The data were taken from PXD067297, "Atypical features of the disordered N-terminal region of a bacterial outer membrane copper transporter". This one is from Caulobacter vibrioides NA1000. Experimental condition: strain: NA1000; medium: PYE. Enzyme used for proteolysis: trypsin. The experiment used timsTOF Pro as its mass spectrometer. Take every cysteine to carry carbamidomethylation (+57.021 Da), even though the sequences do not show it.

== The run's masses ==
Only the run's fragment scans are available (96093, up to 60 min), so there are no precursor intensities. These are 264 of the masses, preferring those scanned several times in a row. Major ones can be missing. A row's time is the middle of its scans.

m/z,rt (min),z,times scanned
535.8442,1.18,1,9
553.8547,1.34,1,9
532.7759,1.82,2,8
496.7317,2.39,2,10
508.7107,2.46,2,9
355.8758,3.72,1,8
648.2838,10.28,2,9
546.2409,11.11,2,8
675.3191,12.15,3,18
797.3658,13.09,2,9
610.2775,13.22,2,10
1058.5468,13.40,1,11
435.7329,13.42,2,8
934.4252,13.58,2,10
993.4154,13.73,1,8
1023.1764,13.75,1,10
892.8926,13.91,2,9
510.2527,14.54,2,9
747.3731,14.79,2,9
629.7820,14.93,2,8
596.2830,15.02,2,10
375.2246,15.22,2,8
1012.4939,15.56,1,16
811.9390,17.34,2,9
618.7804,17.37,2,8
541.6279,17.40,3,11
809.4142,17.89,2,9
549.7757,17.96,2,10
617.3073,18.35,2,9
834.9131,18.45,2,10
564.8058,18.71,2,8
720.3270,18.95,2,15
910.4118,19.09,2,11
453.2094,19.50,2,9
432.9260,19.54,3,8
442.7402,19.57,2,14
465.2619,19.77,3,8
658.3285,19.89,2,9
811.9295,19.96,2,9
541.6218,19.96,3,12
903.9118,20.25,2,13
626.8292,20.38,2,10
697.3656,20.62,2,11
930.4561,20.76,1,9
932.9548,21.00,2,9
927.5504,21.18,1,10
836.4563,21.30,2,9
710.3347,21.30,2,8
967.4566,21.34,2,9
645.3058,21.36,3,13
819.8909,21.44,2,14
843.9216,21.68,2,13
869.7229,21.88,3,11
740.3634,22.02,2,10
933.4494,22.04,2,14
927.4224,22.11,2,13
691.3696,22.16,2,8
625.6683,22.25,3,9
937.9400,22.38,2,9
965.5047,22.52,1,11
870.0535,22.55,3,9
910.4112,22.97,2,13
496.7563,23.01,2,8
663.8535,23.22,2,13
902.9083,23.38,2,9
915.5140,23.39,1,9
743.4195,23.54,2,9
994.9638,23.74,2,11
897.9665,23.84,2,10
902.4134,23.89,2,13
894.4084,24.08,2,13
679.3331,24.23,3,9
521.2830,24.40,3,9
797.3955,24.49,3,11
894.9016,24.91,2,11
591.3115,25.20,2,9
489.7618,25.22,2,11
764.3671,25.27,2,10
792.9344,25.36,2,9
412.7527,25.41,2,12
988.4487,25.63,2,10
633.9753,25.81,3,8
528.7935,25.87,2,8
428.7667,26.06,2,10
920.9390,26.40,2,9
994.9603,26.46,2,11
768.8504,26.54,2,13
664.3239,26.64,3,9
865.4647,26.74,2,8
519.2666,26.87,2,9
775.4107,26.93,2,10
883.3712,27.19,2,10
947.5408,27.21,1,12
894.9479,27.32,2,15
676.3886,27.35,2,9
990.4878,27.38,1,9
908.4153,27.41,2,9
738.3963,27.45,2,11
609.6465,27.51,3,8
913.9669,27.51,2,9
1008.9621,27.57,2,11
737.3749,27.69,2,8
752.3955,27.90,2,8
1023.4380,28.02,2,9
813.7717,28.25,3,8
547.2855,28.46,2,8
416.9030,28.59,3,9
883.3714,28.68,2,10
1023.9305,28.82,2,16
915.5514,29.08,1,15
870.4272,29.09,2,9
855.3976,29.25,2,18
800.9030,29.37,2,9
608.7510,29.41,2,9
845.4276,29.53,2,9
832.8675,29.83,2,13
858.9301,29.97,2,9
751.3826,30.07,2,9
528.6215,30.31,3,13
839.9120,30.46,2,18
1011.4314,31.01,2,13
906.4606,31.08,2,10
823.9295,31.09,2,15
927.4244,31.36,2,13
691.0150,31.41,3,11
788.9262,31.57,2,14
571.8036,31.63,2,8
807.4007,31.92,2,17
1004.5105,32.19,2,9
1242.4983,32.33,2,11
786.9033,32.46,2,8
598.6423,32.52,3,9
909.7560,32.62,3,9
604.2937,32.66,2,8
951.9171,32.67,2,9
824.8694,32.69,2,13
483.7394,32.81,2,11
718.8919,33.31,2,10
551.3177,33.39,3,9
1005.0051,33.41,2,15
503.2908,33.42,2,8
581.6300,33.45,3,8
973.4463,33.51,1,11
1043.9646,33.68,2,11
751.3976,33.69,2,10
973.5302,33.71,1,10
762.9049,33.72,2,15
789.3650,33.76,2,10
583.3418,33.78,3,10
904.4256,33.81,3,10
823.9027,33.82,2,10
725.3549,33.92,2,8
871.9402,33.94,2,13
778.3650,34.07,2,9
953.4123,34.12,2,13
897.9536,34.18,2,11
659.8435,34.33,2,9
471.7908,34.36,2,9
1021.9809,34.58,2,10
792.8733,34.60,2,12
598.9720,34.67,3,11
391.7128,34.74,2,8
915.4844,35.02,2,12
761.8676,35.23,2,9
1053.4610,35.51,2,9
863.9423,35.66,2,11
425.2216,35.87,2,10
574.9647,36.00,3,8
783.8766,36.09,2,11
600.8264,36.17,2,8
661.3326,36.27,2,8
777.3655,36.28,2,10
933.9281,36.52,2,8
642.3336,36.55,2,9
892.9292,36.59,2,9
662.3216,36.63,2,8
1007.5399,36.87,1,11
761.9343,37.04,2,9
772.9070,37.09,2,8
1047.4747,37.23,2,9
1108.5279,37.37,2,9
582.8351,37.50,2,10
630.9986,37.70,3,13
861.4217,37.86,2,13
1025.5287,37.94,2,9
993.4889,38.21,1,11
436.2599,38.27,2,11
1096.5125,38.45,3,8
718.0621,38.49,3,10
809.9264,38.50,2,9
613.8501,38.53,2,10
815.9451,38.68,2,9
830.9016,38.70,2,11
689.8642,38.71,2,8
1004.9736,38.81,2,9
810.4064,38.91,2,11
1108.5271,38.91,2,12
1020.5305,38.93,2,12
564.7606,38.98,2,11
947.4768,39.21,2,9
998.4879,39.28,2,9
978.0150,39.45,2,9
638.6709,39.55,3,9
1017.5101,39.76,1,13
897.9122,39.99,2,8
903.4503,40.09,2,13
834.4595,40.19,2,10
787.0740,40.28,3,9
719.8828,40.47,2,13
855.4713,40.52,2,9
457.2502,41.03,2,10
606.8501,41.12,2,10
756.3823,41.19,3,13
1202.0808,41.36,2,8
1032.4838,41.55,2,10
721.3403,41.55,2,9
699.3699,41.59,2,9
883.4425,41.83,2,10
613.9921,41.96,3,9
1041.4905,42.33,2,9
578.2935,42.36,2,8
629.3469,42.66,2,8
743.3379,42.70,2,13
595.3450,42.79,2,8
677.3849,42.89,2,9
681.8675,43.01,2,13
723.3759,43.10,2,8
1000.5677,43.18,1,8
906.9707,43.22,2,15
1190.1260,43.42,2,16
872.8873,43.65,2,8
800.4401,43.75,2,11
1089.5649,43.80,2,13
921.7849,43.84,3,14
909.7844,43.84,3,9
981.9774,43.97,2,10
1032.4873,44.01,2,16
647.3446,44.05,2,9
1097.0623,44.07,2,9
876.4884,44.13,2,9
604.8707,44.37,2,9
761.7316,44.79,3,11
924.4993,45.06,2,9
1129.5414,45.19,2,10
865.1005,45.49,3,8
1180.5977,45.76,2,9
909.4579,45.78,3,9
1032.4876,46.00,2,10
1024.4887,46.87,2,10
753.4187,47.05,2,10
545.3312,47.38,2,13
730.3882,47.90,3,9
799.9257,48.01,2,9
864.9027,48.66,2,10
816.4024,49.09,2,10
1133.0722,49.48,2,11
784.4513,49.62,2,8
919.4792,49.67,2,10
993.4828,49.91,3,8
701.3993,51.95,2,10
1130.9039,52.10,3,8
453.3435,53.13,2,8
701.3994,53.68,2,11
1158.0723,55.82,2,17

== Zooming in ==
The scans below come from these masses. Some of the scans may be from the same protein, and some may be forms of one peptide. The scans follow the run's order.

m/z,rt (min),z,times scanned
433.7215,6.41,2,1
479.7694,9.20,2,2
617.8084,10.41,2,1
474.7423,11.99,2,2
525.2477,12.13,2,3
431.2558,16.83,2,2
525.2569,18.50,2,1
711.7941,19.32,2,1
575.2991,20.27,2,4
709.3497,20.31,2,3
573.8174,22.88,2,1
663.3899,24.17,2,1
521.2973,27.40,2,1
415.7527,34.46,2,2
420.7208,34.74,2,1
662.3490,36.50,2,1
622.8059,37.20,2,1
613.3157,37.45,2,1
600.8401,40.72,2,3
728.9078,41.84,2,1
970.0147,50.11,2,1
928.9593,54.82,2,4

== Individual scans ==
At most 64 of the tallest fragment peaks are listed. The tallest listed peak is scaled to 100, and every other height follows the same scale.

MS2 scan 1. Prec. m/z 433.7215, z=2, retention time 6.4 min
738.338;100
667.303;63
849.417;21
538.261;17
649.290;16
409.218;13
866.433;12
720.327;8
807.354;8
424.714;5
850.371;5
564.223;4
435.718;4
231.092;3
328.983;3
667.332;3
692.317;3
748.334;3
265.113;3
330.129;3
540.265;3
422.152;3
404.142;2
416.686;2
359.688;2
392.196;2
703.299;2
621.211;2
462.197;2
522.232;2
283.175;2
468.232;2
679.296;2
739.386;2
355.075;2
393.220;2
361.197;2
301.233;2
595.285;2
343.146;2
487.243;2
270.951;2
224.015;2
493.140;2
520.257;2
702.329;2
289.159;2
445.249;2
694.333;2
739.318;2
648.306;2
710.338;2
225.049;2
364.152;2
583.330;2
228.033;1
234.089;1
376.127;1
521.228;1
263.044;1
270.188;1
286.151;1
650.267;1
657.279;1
Fragment matches: 738.338 y6, 667.303 y5, 538.261 y4, 649.290 y5-H2O, 409.218 y3, 866.433 precursor, 720.327 y6-H2O, 424.714 precursor-H2O++, 692.317 b6, 330.129 internal-AEE, 422.152 internal-EEY, 404.142 internal-EEY-H2O, 392.196 y3-NH3, 364.152 internal-EYA
Peptide matches:
#1 KAEEYAR | very strong

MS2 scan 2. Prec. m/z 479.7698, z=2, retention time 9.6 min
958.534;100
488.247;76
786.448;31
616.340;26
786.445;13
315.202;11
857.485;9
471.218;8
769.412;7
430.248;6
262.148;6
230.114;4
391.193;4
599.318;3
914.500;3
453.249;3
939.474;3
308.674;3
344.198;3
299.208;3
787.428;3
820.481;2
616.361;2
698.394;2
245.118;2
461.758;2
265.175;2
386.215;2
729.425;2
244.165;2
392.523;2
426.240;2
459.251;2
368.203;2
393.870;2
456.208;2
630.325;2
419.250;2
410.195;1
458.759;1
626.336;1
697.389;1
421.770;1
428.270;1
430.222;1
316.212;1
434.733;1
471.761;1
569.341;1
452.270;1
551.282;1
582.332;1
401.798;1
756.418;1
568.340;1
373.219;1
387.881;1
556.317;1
Fragment matches: 958.534 precursor, 488.247 y4, 786.448 y7, 616.340 y5, 857.485 y8, 471.218 y4-NH3, 262.148 y2, 230.114 b3, 391.193 y3, 599.318 y5-NH3, 308.674 y5++, 299.208 internal-GLK, 729.425 y6, 697.389 b7, 568.340 b6
Peptide matches:
#1 TAGLKPESR | very strong

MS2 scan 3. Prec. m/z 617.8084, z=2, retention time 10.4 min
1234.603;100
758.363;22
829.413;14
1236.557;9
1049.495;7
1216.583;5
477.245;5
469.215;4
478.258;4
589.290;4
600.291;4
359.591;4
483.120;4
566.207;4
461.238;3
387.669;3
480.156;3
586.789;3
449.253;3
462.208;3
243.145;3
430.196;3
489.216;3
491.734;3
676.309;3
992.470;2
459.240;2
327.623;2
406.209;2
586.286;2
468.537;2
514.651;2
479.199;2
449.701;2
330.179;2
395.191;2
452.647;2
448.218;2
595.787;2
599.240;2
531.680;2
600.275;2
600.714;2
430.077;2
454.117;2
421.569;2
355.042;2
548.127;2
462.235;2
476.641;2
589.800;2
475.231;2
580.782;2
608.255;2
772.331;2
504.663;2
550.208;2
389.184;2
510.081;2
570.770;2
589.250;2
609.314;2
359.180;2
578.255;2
Fragment matches: 1234.603 precursor, 758.363 y8, 829.413 y9, 1049.495 y11, 477.245 b5, 589.290 y12++, 461.238 y5, 449.253 a5, 243.145 b3, 992.470 y10, 459.240 b5-H2O, 406.209 b4, 580.782 y12-NH3++, 389.184 b4-NH3
Peptide matches:
#1 GKGYAPAEGAADK | very strong

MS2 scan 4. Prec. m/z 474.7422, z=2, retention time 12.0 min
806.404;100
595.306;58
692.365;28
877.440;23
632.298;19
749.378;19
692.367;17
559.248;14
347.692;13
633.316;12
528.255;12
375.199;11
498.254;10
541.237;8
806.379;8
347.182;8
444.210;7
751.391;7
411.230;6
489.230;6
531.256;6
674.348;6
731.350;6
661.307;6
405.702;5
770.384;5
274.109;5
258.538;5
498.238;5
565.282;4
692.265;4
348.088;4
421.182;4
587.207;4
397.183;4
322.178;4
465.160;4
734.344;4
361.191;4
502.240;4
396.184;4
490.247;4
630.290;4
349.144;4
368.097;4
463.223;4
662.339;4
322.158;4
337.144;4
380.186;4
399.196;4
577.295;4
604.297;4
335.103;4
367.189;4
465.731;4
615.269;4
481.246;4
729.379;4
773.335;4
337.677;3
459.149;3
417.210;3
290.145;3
Fragment matches: 806.404 y8, 595.306 y5, 692.365 y6, 877.440 y9, 749.378 y7, 375.199 y7++, 498.254 y4, 411.230 y3, 674.348 y6-H2O, 577.295 y5-H2O, 465.731 precursor-H2O++, 337.677 y6-H2O++
Peptide matches:
#1 AAGGPPSYTK | very strong

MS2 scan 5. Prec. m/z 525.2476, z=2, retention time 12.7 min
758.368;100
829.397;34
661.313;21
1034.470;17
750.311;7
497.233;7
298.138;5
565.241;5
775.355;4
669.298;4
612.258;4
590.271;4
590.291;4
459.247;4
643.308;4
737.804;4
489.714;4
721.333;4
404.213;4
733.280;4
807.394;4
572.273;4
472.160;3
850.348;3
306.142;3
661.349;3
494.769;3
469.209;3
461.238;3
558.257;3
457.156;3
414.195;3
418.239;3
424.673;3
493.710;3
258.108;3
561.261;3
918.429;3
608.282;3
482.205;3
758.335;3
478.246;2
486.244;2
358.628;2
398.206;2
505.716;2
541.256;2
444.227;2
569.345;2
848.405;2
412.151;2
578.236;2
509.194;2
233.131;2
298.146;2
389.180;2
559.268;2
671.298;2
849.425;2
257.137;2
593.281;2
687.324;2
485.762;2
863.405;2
Against scan 3, the neutral mass is about 185.12 Da lighter. The peaks in common include that scan's y5, y8 and y9.
Fragment matches: 758.368 y8, 829.397 y9, 661.313 y7, 497.233 internal-PAEGAA, 298.138 internal-PAE, 590.271 y6, 643.308 y7-H2O, 404.213 y4, 572.273 y6-H2O, 461.238 y5, 258.108 internal-AEG, 389.180 b4
Peptide matches:
#1 GYAPAEGAADK | very strong

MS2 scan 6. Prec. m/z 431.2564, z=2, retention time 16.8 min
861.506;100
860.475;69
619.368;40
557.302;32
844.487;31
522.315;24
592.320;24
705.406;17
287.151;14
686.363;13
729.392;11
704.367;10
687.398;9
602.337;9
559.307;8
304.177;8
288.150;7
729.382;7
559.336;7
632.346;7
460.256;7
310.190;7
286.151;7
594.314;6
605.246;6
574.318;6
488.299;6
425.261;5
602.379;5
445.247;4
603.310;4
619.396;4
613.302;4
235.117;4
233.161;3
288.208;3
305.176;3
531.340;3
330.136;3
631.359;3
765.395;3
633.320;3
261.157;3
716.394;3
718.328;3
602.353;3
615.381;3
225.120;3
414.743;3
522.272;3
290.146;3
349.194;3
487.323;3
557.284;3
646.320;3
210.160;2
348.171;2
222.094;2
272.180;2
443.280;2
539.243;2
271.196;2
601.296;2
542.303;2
Fragment matches: 861.506 precursor, 592.320 y6, 705.406 y7, 687.398 b7, 288.150 y6-NH3++, 559.336 b5, 286.151 y3-NH3, 488.299 b4, 445.247 y5, 531.340 a5, 542.303 b5-NH3
Peptide matches:
#1 RLFAAAGR | strong

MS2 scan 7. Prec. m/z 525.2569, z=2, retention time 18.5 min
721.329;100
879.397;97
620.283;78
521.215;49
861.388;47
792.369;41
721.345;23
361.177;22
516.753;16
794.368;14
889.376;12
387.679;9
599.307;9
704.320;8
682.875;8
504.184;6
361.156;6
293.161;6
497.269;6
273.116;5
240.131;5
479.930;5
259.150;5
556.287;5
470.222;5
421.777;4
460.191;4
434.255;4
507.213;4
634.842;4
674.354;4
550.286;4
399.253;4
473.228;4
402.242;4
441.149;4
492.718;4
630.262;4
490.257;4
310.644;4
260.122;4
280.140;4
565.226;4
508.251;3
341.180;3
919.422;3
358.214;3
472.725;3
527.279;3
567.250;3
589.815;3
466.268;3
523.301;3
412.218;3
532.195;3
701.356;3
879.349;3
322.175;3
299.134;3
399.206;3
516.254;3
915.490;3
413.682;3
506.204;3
Fragment matches: 721.329 y6, 879.397 y8, 620.283 y5, 521.215 y4, 861.388 y8-H2O, 792.369 y7, 361.177 y3, 387.679 y7-H2O++, 504.184 y4-NH3, 361.156 internal-TVC, 240.131 b3-H2O, 310.644 y5++, 260.122 internal-SAT, 412.218 b5-H2O, 516.254 precursor-H2O++
Peptide matches:
#1 GLSATVCDAR | very strong

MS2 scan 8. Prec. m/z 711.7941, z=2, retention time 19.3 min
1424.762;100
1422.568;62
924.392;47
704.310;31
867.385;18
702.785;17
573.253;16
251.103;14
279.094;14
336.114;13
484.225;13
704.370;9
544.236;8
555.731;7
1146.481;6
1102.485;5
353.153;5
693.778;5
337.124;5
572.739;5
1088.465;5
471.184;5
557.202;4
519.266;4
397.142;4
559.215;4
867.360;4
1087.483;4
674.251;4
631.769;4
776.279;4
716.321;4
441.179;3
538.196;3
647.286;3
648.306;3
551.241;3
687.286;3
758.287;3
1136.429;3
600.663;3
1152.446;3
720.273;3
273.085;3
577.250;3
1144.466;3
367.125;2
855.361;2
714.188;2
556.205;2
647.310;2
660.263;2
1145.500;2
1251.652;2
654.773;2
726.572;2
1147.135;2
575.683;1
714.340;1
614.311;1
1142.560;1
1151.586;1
Fragment matches: 1422.568 precursor, 924.392 y8, 704.310 y6, 867.385 y7, 702.785 precursor-H2O++, 251.103 a2, 279.094 b2, 336.114 b3, 484.225 y4, 544.236 y9++, 572.739 y10++, 776.279 b7, 538.196 b5-H2O, 647.286 y5, 687.286 y6-NH3, 758.287 b7-H2O, 1144.466 y10, 556.205 b5
Peptide matches:
#1 DYGYGYGYGHDR | strong

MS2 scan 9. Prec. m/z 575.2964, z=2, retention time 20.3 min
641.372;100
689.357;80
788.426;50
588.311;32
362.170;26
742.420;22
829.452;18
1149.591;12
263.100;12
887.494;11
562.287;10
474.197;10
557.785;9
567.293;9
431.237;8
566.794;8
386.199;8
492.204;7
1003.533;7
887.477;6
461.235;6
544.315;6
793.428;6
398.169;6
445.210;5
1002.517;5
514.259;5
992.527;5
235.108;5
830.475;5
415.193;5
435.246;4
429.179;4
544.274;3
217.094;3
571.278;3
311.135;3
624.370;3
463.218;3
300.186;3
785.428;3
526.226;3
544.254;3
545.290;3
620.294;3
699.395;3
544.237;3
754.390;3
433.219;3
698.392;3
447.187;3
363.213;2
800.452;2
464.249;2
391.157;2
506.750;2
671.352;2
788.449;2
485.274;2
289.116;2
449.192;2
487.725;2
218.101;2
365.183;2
Fragment matches: 689.357 y6, 788.426 y7, 588.311 y5, 362.170 b3, 1149.591 precursor, 263.100 b2, 887.494 y8, 562.287 b5, 567.293 precursor-NH3++ isotope, 566.794 precursor-NH3++, 386.199 y3-NH3, 461.235 b4, 1002.517 y9, 514.259 y4-NH3, 235.108 a2, 415.193 internal-TGQQ, 435.246 y8-H2O++, 544.274 b5-H2O, 571.278 y5-NH3, 671.352 y6-H2O
Peptide matches:
#1 FDVVTGQQQK | very strong
Likely co-fragmented peptide: GTYSTPIGGAAR/2 at m/z 575.80, with 431.237 y5, 641.372 y7, 742.420 y8, 829.452 y9

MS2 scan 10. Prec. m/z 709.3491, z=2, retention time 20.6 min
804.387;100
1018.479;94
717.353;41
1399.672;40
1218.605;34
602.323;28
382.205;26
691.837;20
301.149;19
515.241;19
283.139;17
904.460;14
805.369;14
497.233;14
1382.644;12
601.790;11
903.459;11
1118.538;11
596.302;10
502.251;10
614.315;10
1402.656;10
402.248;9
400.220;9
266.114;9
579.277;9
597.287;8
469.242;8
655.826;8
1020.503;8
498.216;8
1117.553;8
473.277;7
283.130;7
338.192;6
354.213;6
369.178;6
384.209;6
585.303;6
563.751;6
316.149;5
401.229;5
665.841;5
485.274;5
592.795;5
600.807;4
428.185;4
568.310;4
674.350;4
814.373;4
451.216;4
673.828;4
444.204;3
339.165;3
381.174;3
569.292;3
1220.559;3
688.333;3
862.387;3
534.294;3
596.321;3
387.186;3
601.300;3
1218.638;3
Fragment matches: 804.387 y7, 1018.479 y9, 717.353 y6, 1218.605 y11, 602.323 y5, 382.205 b4-H2O, 301.149 b3, 515.241 b5, 283.139 b3-H2O, 497.233 b5-H2O, 903.459 y8, 596.302 b6-H2O, 614.315 b6, 402.248 y3, 400.220 b4, 597.287 b6-NH3, 498.216 b5-NH3, 1117.553 y10, 473.277 y4, 585.303 y5-NH3, 316.149 internal-TVD, 600.807 y11-H2O++, 673.828 y12++, 601.300 y11-NH3++
Peptide matches:
#1 AQTVDVSDEAQVR | very strong

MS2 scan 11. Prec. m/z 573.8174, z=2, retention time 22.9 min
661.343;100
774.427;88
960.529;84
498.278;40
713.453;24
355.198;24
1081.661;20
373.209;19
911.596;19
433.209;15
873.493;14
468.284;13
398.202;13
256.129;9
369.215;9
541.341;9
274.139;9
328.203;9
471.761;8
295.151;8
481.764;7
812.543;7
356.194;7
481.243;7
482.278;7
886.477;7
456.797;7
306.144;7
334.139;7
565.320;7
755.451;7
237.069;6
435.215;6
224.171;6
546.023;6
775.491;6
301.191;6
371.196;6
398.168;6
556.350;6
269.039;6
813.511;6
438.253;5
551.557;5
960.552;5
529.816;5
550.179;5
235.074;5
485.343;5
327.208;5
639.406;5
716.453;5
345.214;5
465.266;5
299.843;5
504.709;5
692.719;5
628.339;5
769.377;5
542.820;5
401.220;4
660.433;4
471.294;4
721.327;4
Fragment matches: 661.343 y5, 774.427 y6, 960.529 y8, 498.278 y4, 355.198 b4-H2O, 373.209 b4, 873.493 y7, 468.284 b5-H2O, 256.129 b3-H2O, 274.139 b3, 471.761 y8-H2O++, 295.151 y2-NH3, 345.214 a4
Peptide matches:
#1 SVSVIYVSHR | very strong
Likely co-fragmented peptide: SM(ox)VVLDKPIK/2 at m/z 573.33, with 235.074 b2, 433.209 b4, 485.343 y4, 713.453 y6, 886.477 b8, 911.596 y8

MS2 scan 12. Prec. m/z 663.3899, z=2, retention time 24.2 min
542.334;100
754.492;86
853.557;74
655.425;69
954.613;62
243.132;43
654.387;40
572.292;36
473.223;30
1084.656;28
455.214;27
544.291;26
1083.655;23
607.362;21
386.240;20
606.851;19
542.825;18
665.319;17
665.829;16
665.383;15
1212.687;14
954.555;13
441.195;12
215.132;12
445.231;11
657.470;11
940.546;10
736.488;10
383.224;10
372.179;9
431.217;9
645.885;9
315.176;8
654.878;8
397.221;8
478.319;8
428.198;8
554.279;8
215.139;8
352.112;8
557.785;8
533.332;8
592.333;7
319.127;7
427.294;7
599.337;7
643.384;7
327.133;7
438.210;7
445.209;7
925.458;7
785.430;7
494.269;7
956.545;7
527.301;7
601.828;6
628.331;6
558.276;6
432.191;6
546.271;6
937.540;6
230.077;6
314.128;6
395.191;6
Fragment matches: 542.334 y5, 754.492 y7, 853.557 y8, 655.425 y6, 954.613 y9, 243.132 b2, 654.387 precursor-H2O++, 572.292 b5, 473.223 b4, 1084.656 y10 isotope, 455.214 b4-H2O, 1083.655 y10, 386.240 y4, 606.851 y11++, 1212.687 y11, 445.231 a4, 940.546 b8, 372.179 b3, 654.878 precursor-NH3++, 554.279 b5-H2O, 215.139 a2, 533.332 y10-H2O++
Peptide matches:
#1 LEETVVIRPAAK | very strong

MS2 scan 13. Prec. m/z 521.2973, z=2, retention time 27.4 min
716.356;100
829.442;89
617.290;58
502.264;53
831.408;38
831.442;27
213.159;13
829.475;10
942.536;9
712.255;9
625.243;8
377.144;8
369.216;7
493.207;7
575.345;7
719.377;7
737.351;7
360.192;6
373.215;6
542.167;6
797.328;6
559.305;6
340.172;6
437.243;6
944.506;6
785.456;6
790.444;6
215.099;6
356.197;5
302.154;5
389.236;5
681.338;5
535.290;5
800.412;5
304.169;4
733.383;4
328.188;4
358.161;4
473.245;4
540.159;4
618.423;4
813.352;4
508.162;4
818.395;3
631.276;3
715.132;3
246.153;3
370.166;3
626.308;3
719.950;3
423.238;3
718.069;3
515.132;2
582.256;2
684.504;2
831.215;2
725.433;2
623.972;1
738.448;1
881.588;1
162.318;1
Fragment matches: 716.356 y6, 829.442 y7, 617.290 y5, 502.264 y4, 213.159 b2, 942.536 y8, 373.215 y3, 356.197 y3-NH3, 328.188 internal-IVD
Peptide matches:
#1 VLIVDEPTR | very strong

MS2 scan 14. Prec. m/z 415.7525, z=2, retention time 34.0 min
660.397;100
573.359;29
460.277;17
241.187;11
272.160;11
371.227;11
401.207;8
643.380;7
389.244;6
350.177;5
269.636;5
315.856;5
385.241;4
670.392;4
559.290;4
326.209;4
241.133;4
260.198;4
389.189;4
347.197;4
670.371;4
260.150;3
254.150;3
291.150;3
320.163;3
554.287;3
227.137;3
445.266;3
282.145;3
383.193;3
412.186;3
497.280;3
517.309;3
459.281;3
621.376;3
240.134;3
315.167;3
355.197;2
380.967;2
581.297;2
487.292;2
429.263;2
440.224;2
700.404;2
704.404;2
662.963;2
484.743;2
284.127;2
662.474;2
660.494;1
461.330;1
Fragment matches: 660.397 y6, 573.359 y5, 460.277 y4, 272.160 internal-SLA, 371.227 b4, 401.207 internal-SLAE, 389.244 y3, 260.198 y2, 254.150 internal-SLA-H2O, 240.134 b3-H2O
Peptide matches:
#1 GLSLAELK | very strong

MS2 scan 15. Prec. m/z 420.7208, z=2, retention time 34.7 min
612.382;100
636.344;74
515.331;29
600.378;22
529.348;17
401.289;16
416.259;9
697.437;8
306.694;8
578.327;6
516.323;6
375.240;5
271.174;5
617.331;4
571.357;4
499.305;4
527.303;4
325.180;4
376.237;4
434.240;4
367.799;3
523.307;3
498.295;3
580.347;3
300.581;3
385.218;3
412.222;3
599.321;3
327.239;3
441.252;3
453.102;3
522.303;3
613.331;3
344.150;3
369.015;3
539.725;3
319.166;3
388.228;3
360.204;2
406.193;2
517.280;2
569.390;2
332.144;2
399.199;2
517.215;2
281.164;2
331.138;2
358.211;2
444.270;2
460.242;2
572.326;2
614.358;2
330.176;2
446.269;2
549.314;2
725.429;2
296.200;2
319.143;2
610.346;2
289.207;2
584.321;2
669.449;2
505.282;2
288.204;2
Fragment matches: 636.344 y6, 375.240 y3, 271.174 y2-NH3, 522.303 y4, 281.164 y5-H2O++, 358.211 y3-NH3, 319.143 b4, 505.282 y4-NH3, 288.204 y2
Peptide matches:
#1 GFGGFSIR | very strong

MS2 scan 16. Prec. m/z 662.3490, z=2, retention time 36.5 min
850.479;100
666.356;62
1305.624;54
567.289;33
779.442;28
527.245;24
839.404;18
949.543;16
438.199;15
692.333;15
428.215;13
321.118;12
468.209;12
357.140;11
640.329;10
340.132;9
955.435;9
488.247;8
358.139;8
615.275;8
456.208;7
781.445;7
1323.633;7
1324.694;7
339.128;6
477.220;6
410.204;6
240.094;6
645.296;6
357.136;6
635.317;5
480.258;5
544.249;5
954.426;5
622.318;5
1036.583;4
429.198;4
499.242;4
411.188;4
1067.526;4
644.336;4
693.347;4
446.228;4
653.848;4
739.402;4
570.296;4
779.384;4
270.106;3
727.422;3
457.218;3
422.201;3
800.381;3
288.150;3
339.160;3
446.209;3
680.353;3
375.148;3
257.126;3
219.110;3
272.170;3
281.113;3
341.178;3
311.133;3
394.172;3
Fragment matches: 850.479 y8, 666.356 y6, 567.289 y5, 779.442 y7, 527.245 b6-H2O, 949.543 y9, 357.140 b4-H2O, 640.329 b7-H2O, 456.208 b5-H2O, 480.258 y4, 1036.583 y10, 653.848 precursor-NH3++, 739.402 b8-H2O, 270.106 b3-H2O, 375.148 b4
Peptide matches:
#1 EGTSVAIVSFGTR | very strong
Likely co-fragmented peptide: QQIDFGFSEPR/2 at m/z 662.32, with 257.126 b2, 272.170 y2, 488.247 y4, 635.317 y5, 692.333 y6, 839.404 y7, 954.426 y8

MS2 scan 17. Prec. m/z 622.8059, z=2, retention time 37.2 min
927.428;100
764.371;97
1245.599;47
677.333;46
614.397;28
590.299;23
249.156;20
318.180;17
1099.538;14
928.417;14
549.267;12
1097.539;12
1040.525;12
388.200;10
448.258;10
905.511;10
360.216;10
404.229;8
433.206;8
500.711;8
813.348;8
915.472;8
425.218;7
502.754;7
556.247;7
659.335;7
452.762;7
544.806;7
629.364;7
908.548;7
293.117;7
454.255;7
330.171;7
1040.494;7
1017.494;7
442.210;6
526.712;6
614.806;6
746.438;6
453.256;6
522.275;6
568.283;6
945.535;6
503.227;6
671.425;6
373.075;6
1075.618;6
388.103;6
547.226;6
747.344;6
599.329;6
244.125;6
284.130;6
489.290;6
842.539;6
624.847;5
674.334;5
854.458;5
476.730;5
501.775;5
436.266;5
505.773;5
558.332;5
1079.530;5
Fragment matches: 927.428 y7, 764.371 y6, 677.333 y5, 590.299 y4, 318.180 b3, 549.267 y9++, 1097.539 y9, 1040.525 y8, 404.229 y3, 659.335 y5-H2O, 330.171 y5-H2O++, 568.283 b5, 503.227 internal-SWQT, 747.344 y6-NH3, 1079.530 y9-H2O
Peptide matches:
#1 FGLYSSWQTR | very strong

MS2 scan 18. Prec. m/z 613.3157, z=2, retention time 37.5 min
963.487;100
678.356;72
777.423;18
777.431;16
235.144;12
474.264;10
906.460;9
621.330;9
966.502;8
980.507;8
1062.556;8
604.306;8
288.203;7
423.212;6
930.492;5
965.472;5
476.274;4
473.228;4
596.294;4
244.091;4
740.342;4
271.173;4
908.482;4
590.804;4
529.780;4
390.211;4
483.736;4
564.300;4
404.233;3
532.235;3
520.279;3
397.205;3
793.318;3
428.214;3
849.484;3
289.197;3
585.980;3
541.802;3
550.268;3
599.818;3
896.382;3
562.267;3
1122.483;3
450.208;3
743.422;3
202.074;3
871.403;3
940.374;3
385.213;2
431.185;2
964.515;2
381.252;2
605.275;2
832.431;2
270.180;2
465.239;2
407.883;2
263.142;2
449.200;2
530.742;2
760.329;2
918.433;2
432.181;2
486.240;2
Fragment matches: 963.487 y9, 678.356 y6, 777.423 y7, 235.144 a2, 474.264 y4, 906.460 y8, 621.330 y5, 1062.556 y10, 604.306 precursor-H2O++, 288.203 y2, 271.173 y2-NH3, 385.213 y3-H2O, 431.185 b4-H2O, 263.142 b2, 449.200 b4
Peptide matches:
#1 YVGEVGFADLR | very strong

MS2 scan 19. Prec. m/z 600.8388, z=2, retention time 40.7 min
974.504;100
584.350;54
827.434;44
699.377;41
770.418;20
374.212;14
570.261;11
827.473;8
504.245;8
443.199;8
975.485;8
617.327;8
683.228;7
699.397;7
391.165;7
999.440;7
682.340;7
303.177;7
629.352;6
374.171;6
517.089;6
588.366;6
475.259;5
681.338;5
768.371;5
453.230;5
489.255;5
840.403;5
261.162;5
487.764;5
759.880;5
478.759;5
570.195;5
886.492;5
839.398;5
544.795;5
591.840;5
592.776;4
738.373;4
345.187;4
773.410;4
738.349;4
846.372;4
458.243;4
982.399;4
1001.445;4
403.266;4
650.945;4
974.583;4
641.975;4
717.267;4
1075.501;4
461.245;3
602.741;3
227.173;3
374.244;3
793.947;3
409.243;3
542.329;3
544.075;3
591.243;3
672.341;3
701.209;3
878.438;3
Fragment matches: 974.504 y10, 584.350 y6, 827.434 y9, 699.377 y7, 770.418 y8, 374.212 y4, 827.473 b8, 617.327 b6, 303.177 y3, 591.840 precursor-H2O++, 227.173 b2, 374.244 b3
Peptide matches:
#1 LIFGADPIAAGR | very strong

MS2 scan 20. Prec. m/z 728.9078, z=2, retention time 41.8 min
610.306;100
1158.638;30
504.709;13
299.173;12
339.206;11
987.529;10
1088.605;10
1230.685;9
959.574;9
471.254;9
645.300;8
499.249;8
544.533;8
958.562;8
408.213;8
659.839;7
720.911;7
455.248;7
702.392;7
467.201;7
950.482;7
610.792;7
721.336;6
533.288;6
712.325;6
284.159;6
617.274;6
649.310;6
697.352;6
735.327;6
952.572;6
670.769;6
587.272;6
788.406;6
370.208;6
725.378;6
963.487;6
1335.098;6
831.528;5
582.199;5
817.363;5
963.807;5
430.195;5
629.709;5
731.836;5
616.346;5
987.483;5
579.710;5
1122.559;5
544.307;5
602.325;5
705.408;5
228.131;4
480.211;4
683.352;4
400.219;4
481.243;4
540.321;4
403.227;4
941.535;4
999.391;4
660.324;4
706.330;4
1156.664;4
Fragment matches: 1158.638 y11, 299.173 b3, 959.574 y9 isotope, 471.254 a5, 499.249 b5, 958.562 y9, 370.208 b4, 544.307 y10++, 228.131 b2, 481.243 b5-H2O, 941.535 y9-NH3
Peptide matches:
#1 NLAAEQTLTALGVR | strong

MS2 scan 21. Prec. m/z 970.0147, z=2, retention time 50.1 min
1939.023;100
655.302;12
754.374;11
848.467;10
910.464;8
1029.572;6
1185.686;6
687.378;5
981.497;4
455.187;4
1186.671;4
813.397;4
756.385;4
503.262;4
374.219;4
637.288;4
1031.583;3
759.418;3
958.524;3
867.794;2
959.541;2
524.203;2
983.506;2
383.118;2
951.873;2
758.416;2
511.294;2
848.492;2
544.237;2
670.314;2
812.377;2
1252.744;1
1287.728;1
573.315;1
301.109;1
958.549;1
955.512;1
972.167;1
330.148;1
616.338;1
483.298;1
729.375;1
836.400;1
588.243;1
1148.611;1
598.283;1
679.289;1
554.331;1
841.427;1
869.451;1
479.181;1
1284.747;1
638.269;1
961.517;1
Fragment matches: 1939.023 precursor, 655.302 b8, 754.374 b9, 848.467 y19++, 910.464 b11, 1029.572 y11, 687.378 y7, 981.497 b12, 455.187 b6, 503.262 y5, 374.219 y4, 637.288 b8-H2O, 958.524 y10, 524.203 b7-H2O, 758.416 y8, 616.338 y6, 1284.747 y14, 961.517 precursor-NH3++
Peptide matches:
#1 AGDPGGSLVGVASLAAIEGAAR | very strong

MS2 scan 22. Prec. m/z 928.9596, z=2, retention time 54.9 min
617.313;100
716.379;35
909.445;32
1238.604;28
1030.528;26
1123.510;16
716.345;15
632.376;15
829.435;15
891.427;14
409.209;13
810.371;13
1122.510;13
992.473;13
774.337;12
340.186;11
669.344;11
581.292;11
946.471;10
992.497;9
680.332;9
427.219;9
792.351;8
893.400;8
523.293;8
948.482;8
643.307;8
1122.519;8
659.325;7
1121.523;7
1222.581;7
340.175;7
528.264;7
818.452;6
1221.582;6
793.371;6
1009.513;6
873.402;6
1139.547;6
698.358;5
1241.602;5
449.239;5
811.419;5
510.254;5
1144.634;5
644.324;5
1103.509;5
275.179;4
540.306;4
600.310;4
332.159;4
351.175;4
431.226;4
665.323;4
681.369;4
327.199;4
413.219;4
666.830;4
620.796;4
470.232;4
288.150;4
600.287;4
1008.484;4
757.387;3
Fragment matches: none
Peptide matches: no reliable match

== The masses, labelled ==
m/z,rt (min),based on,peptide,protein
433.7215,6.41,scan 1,KAEEYAR,dxs
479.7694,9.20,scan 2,TAGLKPESR,"RNA 2',3'-cyclic phosphodiesterase (A0A0H3CE05)"
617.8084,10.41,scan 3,GKGYAPAEGAADK,dxs
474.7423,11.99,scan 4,AAGGPPSYTK,dxs
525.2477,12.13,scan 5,GYAPAEGAADK,dxs
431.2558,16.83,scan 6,RLFAAAGR,Membrane-associated phospholipid phosphatase (A0A0H3CAS9)
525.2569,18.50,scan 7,GLSATVCDAR,dxs
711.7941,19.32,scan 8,DYGYGYGYGHDR,Uncharacterized protein (A0A0H3CCU2)
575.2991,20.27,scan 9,FDVVTGQQQK,dxs
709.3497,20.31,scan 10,AQTVDVSDEAQVR,D-xylose 1-dehydrogenase (A0A0H3CF30)
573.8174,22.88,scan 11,SVSVIYVSHR,iatA
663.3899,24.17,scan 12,LEETVVIRPAAK,"Methane oxygenase, PmoA family (A0A0H3C711)"
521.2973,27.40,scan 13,VLIVDEPTR,iatA
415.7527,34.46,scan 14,GLSLAELK,dxs
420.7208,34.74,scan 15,GFGGFSIR,"Methane oxygenase, PmoA family (A0A0H3C711)"
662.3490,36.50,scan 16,EGTSVAIVSFGTR,dxs
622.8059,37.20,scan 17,FGLYSSWQTR,"RNA 2',3'-cyclic phosphodiesterase (A0A0H3CE05)"
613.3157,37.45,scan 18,YVGEVGFADLR,Ribosomal-protein-alanine acetyltransferase (A0A0H3C8Q8)
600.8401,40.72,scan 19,LIFGADPIAAGR,iatA
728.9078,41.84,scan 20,NLAAEQTLTALGVR,D-xylose 1-dehydrogenase (A0A0H3CF30)
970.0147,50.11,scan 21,AGDPGGSLVGVASLAAIEGAAR,D-xylose 1-dehydrogenase (A0A0H3CF30)
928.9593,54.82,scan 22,unknown,-

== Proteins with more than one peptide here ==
- Scans 1, 3, 4, 5, 7, 9, 14 and 16: 8 peptides of 1-deoxy-D-xylulose-5-phosphate synthase (dxs, B8GXC4). These scans cover residues 19-26, 226-232, 284-296, 303-322, 502-514 and 529-538 of its 640 residues.
- Scans 2 and 17: 2 peptides of RNA 2',3'-cyclic phosphodiesterase (CCNA_03776, A0A0H3CE05). These scans cover residues 108-116 and 155-164 of its 179 residues.
- Scans 10, 20 and 21: 3 peptides of D-xylose 1-dehydrogenase (CCNA_03491, A0A0H3CF30). These scans cover residues 47-60, 63-75 and 140-161 of its 260 residues.
- Scans 11, 13 and 19: 3 peptides of Inositol transport ATP-binding protein IatA (iatA, A0A0H3C4W6). These scans cover residues 190-199, 304-315 and 423-431 of its 515 residues.
- Scans 12 and 15: 2 peptides of Methane oxygenase, PmoA family (CCNA_01600, A0A0H3C711). These scans cover residues 194-201 and 288-299 of its 302 residues.